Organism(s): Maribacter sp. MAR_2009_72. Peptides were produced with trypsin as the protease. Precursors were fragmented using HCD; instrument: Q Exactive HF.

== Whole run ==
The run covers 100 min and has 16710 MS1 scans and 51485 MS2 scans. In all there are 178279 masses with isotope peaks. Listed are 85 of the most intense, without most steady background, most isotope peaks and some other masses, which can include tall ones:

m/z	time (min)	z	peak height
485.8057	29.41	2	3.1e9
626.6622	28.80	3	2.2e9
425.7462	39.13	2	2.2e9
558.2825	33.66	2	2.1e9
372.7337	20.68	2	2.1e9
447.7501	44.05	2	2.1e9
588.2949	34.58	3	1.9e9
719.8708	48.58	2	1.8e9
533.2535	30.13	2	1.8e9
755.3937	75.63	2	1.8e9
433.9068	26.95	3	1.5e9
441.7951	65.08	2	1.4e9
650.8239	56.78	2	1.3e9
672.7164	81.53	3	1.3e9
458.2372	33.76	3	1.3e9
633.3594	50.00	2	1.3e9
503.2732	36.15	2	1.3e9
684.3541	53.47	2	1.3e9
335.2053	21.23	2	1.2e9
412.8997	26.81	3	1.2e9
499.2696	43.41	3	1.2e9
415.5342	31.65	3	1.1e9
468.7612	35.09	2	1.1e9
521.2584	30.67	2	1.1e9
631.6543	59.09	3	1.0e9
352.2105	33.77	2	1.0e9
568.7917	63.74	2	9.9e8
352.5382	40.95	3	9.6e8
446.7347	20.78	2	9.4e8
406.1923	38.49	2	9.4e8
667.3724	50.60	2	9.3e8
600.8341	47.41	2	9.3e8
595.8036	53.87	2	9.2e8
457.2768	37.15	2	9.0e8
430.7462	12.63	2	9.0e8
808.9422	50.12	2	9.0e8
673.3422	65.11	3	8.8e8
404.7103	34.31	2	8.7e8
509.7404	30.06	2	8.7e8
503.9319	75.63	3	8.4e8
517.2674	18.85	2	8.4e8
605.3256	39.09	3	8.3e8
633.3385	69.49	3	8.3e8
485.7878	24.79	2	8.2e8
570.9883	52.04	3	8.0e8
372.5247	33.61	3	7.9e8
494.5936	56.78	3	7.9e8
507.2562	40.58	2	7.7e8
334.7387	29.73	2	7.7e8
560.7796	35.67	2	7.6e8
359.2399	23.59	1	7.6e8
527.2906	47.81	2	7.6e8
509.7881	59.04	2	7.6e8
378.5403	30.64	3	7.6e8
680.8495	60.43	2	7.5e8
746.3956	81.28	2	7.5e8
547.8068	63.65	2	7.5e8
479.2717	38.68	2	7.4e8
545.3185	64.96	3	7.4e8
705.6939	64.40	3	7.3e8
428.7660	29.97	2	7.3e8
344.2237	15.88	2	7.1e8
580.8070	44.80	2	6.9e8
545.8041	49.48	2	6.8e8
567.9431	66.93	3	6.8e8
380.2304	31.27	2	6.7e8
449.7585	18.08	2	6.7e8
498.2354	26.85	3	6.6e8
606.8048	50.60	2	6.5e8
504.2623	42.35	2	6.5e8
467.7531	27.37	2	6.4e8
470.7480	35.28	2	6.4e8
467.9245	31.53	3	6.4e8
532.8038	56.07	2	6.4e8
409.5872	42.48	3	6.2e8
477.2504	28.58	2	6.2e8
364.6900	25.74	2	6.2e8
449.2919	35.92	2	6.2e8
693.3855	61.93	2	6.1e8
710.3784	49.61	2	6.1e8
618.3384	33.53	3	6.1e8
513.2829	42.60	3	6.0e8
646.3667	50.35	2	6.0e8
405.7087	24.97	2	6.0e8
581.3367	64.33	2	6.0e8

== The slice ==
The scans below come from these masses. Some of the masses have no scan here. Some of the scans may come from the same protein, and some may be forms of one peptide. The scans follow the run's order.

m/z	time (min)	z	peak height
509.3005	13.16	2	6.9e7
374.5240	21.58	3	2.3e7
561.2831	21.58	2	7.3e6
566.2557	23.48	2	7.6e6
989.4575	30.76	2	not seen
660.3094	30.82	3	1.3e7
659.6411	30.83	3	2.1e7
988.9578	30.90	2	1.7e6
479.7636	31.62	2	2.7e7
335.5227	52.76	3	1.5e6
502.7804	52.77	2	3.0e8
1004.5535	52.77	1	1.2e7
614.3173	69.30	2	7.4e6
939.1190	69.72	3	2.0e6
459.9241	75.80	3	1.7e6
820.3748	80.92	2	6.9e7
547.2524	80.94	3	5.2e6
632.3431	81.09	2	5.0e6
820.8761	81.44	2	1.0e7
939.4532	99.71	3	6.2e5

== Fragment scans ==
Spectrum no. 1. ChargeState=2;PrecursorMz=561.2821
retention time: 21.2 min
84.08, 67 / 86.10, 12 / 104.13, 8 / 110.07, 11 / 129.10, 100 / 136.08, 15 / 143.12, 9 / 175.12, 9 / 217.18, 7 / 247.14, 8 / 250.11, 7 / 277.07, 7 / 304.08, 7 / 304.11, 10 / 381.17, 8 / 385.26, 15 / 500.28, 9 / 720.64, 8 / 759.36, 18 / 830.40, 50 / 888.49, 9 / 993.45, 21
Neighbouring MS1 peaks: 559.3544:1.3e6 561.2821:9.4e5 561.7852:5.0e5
What each peak is:
175.12  y1 +R
385.26  y3 +LP
500.28  y4 +D
759.36  y7 +GSD
830.40  y8 +A
84.08  imm(K-NH3)
86.10  imm(L/I)
136.08  imm(Y)
Proposed sequence: KYAGSDDLPR (confidence 99%)

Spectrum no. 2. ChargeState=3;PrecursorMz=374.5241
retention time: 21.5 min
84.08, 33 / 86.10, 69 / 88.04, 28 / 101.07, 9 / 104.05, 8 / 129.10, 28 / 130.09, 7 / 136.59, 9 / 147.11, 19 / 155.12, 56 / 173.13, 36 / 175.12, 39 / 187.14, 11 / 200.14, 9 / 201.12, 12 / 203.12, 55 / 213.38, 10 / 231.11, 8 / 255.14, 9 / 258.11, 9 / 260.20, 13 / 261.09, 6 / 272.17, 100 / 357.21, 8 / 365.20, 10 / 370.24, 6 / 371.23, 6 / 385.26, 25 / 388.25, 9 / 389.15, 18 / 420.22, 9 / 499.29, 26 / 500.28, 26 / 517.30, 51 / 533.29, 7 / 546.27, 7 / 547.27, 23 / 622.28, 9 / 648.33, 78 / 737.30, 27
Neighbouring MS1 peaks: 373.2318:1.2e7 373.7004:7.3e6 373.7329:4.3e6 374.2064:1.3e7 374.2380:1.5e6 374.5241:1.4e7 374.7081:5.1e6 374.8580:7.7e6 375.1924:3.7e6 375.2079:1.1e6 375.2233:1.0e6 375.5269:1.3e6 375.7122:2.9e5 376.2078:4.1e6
Same neutral mass as scan 1, in a different charge state and at about the same time. Recurring here: that scan's y1, y3 and y4.
What each peak is:
175.12  y1 +R
272.17  y2 +P
136.59  y2++
385.26  y3 +L
500.28  y4 +D
420.22  b4
622.28  b6 +SD
737.30  b7 +D
255.14  y2-NH3
84.08  imm(K-NH3)
86.10  imm(L/I)
88.04  imm(D)
Proposed sequence: KYAGSDDLPR (confidence 99%)

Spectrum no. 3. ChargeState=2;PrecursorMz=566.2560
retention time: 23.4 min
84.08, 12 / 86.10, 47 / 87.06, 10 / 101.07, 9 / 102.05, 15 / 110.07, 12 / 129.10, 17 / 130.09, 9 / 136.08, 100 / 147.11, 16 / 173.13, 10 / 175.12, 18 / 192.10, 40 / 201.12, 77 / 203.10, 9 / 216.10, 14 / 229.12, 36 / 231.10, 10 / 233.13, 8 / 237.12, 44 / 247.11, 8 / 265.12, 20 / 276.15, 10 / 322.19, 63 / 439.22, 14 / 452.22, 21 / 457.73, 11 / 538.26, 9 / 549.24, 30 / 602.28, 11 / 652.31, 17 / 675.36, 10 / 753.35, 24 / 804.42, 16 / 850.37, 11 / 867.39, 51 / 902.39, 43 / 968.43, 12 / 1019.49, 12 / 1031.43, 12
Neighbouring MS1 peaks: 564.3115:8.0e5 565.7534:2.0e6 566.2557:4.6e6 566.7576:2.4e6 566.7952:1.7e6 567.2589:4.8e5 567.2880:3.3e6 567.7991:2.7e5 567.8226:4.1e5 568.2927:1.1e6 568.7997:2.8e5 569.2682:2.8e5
What each peak is:
175.12  y1 +R
322.19  y2 +F
538.26  y4 +TD
652.31  y5 +N
753.35  y6 +T
867.39  y7 +N
968.43  y8 +T
265.12  b2 +YT
850.37  y7-NH3
247.11  b2-H2O
237.12  a2
216.10  internal TN
87.06  imm(N)
136.08  imm(Y)
Proposed sequence: YTNTNTDFR (confidence 99%)

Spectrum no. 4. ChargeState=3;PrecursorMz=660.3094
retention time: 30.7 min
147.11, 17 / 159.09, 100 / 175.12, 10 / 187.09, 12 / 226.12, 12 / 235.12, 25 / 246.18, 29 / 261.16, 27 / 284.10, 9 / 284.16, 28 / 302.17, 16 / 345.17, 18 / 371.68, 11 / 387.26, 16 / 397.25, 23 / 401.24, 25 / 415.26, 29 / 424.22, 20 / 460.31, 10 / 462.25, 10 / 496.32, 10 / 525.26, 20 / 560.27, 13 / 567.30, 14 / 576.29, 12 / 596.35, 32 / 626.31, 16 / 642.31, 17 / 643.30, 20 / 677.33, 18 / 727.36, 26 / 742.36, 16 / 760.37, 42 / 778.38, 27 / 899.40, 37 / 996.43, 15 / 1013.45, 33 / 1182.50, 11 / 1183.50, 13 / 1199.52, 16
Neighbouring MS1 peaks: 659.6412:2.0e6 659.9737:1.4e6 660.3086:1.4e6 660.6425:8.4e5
What each peak is:
147.11  y1 +K
261.16  y2 +N
424.22  y3 +Y
525.26  y4 +T
626.31  y5 +T
727.36  y6 +T
899.40  y8 +GD
1013.45  y9 +N
1199.52  y10 +W
235.12  b2 +HP
462.25  b4 +QV
576.29  b5 +N
677.33  b6 +T
778.38  b7 +T
996.43  y9-NH3
1182.50  y10-NH3
345.17  b3-H2O
760.37  b7-H2O
226.12  internal PQ
159.09  imm(W)
1183.50  y10-NH3 iso1
Proposed sequence: HPQVNTTWNGDTTTYNK selected as M+2 (confidence 99%)

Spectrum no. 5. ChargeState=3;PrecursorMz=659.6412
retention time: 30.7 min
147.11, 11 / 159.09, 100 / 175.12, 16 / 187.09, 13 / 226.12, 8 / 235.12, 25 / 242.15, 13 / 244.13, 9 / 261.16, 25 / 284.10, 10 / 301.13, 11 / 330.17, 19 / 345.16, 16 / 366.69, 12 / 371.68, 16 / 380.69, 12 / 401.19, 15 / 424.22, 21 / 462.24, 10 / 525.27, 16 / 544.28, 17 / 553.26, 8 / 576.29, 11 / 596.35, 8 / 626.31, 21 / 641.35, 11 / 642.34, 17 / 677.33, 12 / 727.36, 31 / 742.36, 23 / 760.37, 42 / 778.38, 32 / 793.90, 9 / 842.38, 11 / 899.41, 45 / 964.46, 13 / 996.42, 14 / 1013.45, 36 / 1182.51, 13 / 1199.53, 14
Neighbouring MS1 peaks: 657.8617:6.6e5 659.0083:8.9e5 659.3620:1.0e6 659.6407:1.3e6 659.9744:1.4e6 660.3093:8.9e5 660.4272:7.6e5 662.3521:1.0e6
What each peak is:
147.11  y1 +K
261.16  y2 +N
424.22  y3 +Y
525.27  y4 +T
626.31  y5 +T
727.36  y6 +T
842.38  y7 +D
899.41  y8 +G
1013.45  y9 +N
1199.53  y10 +W
235.12  b2 +HP
462.24  b4 +QV
576.29  b5 +N
677.33  b6 +T
778.38  b7 +T
964.46  b8 +W
244.13  y2-NH3
996.42  y9-NH3
1182.51  y10-NH3
345.16  b3-H2O
330.17  b6-H2O++
760.37  b7-H2O
380.69  b7-H2O++
226.12  internal PQ
301.13  internal WN
159.09  imm(W)
Proposed sequence: HPQVNTTWNGDTTTYNK (confidence 99%)

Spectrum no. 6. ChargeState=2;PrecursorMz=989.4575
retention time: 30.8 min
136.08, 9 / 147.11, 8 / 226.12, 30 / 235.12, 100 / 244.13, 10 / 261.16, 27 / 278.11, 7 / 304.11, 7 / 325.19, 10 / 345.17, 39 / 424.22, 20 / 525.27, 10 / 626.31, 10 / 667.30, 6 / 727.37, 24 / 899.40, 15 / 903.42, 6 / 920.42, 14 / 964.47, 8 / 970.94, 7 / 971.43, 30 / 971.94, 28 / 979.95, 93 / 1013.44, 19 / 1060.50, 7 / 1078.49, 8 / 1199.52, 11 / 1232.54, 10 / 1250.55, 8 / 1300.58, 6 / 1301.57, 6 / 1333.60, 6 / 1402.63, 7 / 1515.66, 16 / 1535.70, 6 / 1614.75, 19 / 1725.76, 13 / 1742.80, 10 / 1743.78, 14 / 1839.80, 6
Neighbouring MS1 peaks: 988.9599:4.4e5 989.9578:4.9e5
What each peak is:
147.11  y1 +K
261.16  y2 +N
424.22  y3 +Y
525.27  y4 +T
626.31  y5 +T
727.37  y6 +T
899.40  y8 +GD
1013.44  y9 +N
1199.52  y10 +W
1300.58  y11 +T
1515.66  y13 +NT
1614.75  y14 +V
1742.80  y15 +Q
920.42  y16++ +P
235.12  b2 +HP
964.47  b8
1078.49  b9 +N
1250.55  b11 +GD
244.13  y2-NH3
1725.76  y15-NH3
345.17  b3-H2O
1060.50  b9-H2O
1232.54  b11-H2O
1333.60  b12-H2O
667.30  b12-H2O++
1535.70  b14-H2O
979.95  prec-H2O++
226.12  internal PQ
278.11  internal YN
325.19  internal PQV
136.08  imm(Y)
Proposed sequence: HPQVNTTWNGDTTTYNK selected as M+1 (confidence 99%)

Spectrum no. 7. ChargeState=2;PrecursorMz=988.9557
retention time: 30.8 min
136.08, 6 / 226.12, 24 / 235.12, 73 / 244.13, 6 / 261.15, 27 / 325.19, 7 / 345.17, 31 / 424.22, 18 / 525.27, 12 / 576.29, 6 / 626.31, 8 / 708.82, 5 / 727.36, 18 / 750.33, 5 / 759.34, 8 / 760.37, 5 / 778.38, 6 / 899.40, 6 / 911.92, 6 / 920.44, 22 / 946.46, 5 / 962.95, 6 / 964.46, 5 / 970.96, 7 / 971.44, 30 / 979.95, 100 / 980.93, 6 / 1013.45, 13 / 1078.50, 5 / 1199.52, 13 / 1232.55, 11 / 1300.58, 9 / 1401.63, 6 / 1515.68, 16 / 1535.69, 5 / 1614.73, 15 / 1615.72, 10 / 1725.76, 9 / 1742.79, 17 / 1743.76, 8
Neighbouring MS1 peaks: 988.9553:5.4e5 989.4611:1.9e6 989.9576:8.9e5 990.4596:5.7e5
The same neutral mass as scan 5, in a different charge state and at about the same time. The peaks in common include scan 5's y2, y3, y4, y5, y6, y8, y9 and y10.
What each peak is:
261.15  y2 +NK
424.22  y3 +Y
525.27  y4 +T
626.31  y5 +T
727.36  y6 +T
899.40  y8 +GD
1013.45  y9 +N
1199.52  y10 +W
1300.58  y11 +T
1401.63  y12 +T
1515.68  y13 +N
1614.73  y14 +V
1742.79  y15 +Q
920.44  y16++ +P
235.12  b2 +HP
576.29  b5 +QVN
778.38  b7 +TT
964.46  b8 +W
1078.50  b9 +N
244.13  y2-NH3
1725.76  y15-NH3
911.92  y16-NH3++
345.17  b3-H2O
760.37  b7-H2O
946.46  b8-H2O
1232.55  b11-H2O
1535.69  b14-H2O
979.95  prec-H2O++
226.12  internal PQ
325.19  internal PQV
136.08  imm(Y)
Proposed sequence: HPQVNTTWNGDTTTYNK (confidence 99%)

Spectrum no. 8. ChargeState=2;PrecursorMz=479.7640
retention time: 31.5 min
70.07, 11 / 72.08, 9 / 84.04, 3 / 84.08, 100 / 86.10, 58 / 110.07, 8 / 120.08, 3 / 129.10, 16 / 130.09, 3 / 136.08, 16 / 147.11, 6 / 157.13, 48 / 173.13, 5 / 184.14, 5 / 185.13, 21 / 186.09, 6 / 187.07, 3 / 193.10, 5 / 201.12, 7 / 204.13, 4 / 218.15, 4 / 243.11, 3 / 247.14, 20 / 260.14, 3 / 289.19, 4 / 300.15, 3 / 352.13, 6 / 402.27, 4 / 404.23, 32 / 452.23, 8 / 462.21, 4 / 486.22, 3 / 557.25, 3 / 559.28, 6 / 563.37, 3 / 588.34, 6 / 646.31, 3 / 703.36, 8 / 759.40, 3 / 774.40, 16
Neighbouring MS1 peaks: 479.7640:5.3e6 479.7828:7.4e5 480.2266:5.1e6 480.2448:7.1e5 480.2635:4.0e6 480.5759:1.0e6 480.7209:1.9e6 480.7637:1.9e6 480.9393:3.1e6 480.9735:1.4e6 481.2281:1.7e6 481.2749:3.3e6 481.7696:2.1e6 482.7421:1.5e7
What each peak is:
147.11  y1 +K
218.15  y2 +A
289.19  y3 +A
402.27  y4 +L
588.34  y6 +AD
703.36  y7 +D
774.40  y8 +A
185.13  b2 +AL
557.25  b6
129.10  y1-H2O
130.09  y1-NH3
201.12  y2-NH3
157.13  a2
300.15  internal LAD
84.08  imm(K-NH3)
86.10  imm(L/I)
Proposed sequence: ALADADLAAK (confidence 99%)

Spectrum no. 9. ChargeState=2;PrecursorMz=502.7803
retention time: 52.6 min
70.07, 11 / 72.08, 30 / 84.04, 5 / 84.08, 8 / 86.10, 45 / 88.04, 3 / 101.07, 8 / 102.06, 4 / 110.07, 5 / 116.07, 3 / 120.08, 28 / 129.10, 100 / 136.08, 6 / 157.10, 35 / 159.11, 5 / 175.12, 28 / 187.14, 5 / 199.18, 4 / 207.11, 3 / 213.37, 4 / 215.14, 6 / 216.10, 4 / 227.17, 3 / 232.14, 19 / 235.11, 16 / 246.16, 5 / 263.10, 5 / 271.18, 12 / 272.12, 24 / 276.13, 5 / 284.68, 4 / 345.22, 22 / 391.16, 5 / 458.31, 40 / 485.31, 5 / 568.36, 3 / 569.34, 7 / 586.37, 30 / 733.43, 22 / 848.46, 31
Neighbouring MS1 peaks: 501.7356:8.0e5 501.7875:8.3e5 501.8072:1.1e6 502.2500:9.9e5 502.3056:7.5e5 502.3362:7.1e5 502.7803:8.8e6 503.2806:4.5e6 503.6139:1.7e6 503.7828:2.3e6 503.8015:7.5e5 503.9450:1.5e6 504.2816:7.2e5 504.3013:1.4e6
What each peak is:
175.12  y1 +R
232.14  y2 +G
345.22  y3 +I
458.31  y4 +I
586.37  y5 +Q
733.43  y6 +F
848.46  y7 +D
157.10  b2 +GV
272.12  b3 +D
569.34  y5-NH3
129.10  a2
199.18  internal II-CO
227.17  internal II
235.11  internal DF-CO
263.10  internal DF
276.13  internal FQ
391.16  internal DFQ
72.08  imm(V)
84.04  imm(Q-NH3)
86.10  imm(L/I)
88.04  imm(D)
101.07  imm(Q)
120.08  imm(F)
Proposed sequence: GVDFQIIGR (confidence 99%)

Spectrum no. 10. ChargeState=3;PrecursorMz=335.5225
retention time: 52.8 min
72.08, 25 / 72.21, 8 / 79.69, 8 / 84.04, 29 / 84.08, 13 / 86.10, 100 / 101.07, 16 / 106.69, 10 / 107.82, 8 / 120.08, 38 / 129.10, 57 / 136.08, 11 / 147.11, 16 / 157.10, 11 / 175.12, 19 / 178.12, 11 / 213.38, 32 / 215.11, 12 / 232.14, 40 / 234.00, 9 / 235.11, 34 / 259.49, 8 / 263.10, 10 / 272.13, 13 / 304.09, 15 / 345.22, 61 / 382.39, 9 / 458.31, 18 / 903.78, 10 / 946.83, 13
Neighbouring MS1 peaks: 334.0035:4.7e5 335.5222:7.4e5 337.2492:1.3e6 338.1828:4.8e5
Same neutral mass as scan 9, at another charge and at about the same time. Shared peaks include scan 9's b2, b3, y1, y2, y3 and y4.
What each peak is:
175.12  y1 +R
232.14  y2 +G
345.22  y3 +I
458.31  y4 +I
157.10  b2 +GV
272.13  b3 +D
215.11  y2-NH3
129.10  a2
235.11  internal DF-CO
263.10  internal DF
72.08  imm(V)
84.04  imm(Q-NH3)
86.10  imm(L/I)
101.07  imm(Q)
120.08  imm(F)
Proposed sequence: GVDFQIIGR (confidence 99%)

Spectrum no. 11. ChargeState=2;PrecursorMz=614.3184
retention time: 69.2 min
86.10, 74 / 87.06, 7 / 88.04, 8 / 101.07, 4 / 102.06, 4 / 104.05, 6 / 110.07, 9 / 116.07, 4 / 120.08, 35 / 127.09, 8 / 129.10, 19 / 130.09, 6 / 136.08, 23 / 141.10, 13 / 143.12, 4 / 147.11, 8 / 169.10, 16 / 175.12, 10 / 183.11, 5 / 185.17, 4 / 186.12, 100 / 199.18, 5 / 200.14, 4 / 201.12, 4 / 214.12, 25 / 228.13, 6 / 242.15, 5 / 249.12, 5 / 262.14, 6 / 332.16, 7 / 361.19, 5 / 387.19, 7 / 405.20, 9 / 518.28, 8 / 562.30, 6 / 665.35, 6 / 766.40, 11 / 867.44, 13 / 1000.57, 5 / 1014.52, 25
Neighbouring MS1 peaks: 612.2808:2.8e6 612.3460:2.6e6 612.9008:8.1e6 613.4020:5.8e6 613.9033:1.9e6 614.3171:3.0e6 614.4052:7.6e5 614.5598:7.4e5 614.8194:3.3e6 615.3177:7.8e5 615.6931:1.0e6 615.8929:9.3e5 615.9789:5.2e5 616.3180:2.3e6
What each peak is:
147.11  y1 +K
262.14  y2 +D
867.44  y7
1014.52  y8 +F
214.12  b2 +VN
361.19  b3 +F
129.10  y1-H2O
130.09  y1-NH3
186.12  a2
183.11  internal SL-H2O
201.12  internal SL
86.10  imm(L/I)
87.06  imm(N)
88.04  imm(D)
102.06  imm(E)
120.08  imm(F)
136.08  imm(Y)
Proposed sequence: VNFSLELYDK (confidence 55%); other (confidence 45%)

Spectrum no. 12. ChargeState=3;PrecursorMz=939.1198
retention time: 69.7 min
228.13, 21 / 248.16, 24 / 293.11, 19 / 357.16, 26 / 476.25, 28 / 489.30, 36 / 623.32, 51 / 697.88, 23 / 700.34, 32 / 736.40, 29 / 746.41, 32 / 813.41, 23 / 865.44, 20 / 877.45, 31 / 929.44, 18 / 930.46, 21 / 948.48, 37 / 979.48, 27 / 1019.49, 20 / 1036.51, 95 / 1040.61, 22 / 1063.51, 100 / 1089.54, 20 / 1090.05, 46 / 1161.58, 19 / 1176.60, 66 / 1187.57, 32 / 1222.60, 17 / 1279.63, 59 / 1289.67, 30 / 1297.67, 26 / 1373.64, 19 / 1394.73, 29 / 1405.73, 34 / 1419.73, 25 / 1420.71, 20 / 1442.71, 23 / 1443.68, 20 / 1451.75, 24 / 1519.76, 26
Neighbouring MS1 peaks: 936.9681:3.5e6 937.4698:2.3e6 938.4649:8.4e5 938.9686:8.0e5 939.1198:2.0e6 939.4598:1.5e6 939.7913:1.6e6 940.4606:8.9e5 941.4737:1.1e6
What each peak is:
476.25  y4
623.32  y5 +F
736.40  y6 +I
865.44  y7 +E
979.48  y8 +N
1036.51  y9 +G
1222.60  y11 +SV
1279.63  y12 +G
1442.71  y13 +Y
1187.57  b9
1373.64  b10 +W
1019.49  y9-NH3
Proposed sequence: YKNIEFQTYWYGSVGNEIFNQSK (confidence 45%); YKNLEFQTYWYGSVGNEIFNQSK (confidence 45%)

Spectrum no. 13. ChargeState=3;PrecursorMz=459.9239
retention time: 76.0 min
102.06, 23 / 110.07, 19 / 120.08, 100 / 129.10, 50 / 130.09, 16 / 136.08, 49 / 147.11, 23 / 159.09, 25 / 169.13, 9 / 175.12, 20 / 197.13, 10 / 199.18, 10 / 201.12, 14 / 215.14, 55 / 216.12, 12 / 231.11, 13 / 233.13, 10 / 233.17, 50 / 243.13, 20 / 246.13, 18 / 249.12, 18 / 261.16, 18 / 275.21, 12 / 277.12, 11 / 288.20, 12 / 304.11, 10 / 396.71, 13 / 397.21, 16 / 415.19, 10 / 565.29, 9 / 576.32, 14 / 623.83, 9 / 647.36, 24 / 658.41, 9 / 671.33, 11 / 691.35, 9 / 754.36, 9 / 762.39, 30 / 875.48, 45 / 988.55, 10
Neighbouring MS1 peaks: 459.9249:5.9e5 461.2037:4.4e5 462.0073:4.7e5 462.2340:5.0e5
What each peak is:
147.11  y1 +K
275.21  y2 +K
647.36  y4 +WW
762.39  y5 +D
875.48  y6 +L
988.55  y7 +I
243.13  b2 +LE
129.10  y1-H2O
130.09  y1-NH3
623.83  y9-H2O++
215.14  a2
233.17  internal FI-CO
249.12  internal EF-CO
261.16  internal FI
277.12  internal EF
415.19  internal LDW
102.06  imm(E)
120.08  imm(F)
159.09  imm(W)
Proposed sequence: LEFILDWWKK (confidence 99%)

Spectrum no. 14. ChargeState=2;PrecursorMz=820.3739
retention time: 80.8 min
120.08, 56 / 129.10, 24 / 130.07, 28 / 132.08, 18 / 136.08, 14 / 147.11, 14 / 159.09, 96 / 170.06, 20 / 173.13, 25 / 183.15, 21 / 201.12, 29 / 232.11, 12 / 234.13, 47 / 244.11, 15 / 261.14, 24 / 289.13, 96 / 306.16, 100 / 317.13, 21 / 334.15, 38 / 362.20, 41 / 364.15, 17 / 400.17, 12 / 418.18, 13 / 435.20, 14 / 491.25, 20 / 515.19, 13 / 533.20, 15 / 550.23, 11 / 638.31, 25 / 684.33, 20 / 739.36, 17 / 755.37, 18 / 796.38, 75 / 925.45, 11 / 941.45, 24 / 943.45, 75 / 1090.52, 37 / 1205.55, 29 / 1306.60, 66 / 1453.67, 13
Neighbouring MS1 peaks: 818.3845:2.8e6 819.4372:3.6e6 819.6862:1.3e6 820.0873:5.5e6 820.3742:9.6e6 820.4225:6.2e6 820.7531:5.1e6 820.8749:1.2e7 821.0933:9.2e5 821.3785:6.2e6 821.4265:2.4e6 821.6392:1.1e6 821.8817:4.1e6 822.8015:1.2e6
What each peak is:
147.11  y1 +K
362.20  y4 +GSA
491.25  y5 +E
638.31  y6 +F
739.36  y7 +T
796.38  y8 +G
943.45  y9 +F
1090.52  y10 +F
1205.55  y11 +D
1306.60  y12 +T
1453.67  y13 +F
334.15  b2 +WF
435.20  b3 +T
550.23  b4 +D
129.10  y1-H2O
201.12  y2-NH3
925.45  y9-H2O
306.16  a2
364.15  internal FTD
120.08  imm(F)
159.09  imm(W)
Proposed sequence: WFTDFFGTFEGSAK (confidence 99%)

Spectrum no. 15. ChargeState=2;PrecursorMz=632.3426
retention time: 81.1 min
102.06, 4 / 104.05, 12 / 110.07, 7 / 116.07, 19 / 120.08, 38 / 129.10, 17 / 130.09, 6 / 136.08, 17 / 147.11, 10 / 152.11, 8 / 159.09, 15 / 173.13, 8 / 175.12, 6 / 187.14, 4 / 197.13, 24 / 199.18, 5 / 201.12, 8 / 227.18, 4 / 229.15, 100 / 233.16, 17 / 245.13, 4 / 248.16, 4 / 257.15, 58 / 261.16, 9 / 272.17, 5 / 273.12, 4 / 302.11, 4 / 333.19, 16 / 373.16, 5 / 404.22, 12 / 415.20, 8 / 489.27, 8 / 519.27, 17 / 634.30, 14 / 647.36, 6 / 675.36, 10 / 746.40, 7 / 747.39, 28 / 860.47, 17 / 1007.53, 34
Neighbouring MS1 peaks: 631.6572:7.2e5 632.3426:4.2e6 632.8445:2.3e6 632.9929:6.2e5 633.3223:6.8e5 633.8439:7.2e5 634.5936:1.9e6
What each peak is:
147.11  y1 +K
333.19  y2 +W
519.27  y3 +W
634.30  y4 +D
747.39  y5 +L
860.47  y6 +I
1007.53  y7 +F
257.15  b2 +LE(me)
404.22  b3 +F
129.10  y1-H2O
130.09  y1-NH3
229.15  a2
199.18  internal IL-CO
227.18  internal IL
233.16  internal FI-CO
261.16  internal FI
302.11  internal DW
373.16  internal WW
415.20  internal LDW
489.27  internal FILD
120.08  imm(F)
159.09  imm(W)
Proposed sequence: LE(me)FILDWWK (confidence 90%)

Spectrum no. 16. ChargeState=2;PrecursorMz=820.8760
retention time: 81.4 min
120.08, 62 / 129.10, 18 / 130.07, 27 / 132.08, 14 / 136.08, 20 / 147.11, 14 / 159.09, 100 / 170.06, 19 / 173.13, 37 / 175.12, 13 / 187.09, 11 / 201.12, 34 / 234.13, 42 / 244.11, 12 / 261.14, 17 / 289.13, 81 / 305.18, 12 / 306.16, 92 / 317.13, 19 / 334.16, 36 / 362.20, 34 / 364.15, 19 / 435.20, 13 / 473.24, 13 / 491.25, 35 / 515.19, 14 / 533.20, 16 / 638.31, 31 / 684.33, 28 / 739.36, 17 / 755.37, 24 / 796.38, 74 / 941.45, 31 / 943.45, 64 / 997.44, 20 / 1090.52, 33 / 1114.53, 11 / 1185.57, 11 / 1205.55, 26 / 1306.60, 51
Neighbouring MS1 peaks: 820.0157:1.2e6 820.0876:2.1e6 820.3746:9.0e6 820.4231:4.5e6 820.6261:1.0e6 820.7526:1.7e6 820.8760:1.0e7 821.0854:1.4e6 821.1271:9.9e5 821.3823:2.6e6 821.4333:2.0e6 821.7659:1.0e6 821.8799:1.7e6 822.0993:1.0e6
What each peak is:
147.11  y1 +K
305.18  y3 +SA
362.20  y4 +G
491.25  y5 +E
638.31  y6 +F
739.36  y7 +T
796.38  y8 +G
943.45  y9 +F
1090.52  y10 +F
1205.55  y11 +D
1306.60  y12 +T
334.16  b2 +WF
435.20  b3 +T
129.10  y1-H2O
201.12  y2-NH3
473.24  y5-H2O
306.16  a2
364.15  internal FTD
120.08  imm(F)
159.09  imm(W)
Proposed sequence: WFTDFFGTFEGSAK selected as M+1 (confidence 99%)

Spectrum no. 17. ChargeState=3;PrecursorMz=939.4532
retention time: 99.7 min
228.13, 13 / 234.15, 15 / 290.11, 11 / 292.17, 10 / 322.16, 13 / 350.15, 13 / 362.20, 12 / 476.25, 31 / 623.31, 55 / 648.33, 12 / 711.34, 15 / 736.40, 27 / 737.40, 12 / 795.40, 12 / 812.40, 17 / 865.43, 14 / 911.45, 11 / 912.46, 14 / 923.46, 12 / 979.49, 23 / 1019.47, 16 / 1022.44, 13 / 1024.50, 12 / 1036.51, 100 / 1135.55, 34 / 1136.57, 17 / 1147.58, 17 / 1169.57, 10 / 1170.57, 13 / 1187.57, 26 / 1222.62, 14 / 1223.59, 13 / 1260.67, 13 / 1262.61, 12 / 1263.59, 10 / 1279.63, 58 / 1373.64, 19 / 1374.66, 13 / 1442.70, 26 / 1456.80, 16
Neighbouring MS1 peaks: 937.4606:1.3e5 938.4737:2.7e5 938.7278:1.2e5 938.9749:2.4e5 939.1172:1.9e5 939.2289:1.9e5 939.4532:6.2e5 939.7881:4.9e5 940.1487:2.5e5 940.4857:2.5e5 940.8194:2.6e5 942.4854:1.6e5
What each peak is:
234.15  y2 +SK
362.20  y3 +Q
476.25  y4 +N
623.31  y5 +F
736.40  y6 +I
865.43  y7 +E
979.49  y8 +N
1036.51  y9 +G
1222.62  y11 +SV
1279.63  y12 +G
1442.70  y13 +Y
1262.61  y21++
292.17  b2 +YK
648.33  b5 +NIE
795.40  b6 +F
923.46  b7 +Q
1024.50  b8 +T
1187.57  b9 +Y
1373.64  b10 +W
1170.57  b19++
1019.47  y9-NH3
1169.57  b9-H2O
228.13  internal NI
322.16  internal YW-CO
350.15  internal YW
Proposed sequence: YKNIEFQTYWYGSVGNEIFNQSK selected as M+1 (confidence 50%); YKNLEFQTYWYGSVGNEIFNQSK selected as M+1 (confidence 50%)

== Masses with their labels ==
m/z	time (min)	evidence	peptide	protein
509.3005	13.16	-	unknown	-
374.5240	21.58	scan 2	KYAGSDDLPR	-
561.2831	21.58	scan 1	KYAGSDDLPR	-
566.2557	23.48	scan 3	YTNTNTDFR	-
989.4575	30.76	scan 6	HPQVNTTWNGDTTTYNK selected as M+1	-
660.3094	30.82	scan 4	HPQVNTTWNGDTTTYNK selected as M+2	-
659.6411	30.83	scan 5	HPQVNTTWNGDTTTYNK	-
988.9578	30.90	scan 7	HPQVNTTWNGDTTTYNK	-
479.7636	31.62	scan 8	ALADADLAAK	-
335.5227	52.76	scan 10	GVDFQIIGR	TonB-dependent receptor (A0ABU7IW86)
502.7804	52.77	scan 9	GVDFQIIGR	TonB-dependent receptor (A0ABU7IW86)
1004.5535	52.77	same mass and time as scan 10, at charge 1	GVDFQIIGR	TonB-dependent receptor (A0ABU7IW86)
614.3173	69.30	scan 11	VNFSLELYDK (uncertain)	-
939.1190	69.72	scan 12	YKNIEFQTYWYGSVGNEIFNQSK (I or L uncertain)	TonB-dependent receptor (A0ABU7IW86)
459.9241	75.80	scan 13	LEFILDWWKK	TonB-dependent receptor (A0ABU7IW86)
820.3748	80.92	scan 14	WFTDFFGTFEGSAK	TonB-dependent receptor (A0ABU7IW86)
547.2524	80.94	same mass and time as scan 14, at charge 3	WFTDFFGTFEGSAK	TonB-dependent receptor (A0ABU7IW86)
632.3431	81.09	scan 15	LE(me)FILDWWK	TonB-dependent receptor (A0ABU7IW86)
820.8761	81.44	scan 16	WFTDFFGTFEGSAK selected as M+1	TonB-dependent receptor (A0ABU7IW86)
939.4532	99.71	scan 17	YKNIEFQTYWYGSVGNEIFNQSK selected as M+1 (I or L uncertain)	TonB-dependent receptor (A0ABU7IW86)

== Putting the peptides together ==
- Scans 9, 10, 12, 13, 14, 15, 16 and 17: 5 peptides of TonB-dependent receptor (V1I91_14010, A0ABU7IW86, Maribacter cobaltidurans). These scans cover residues 779-788, 821-829 and 949-985 of its 1103 residues.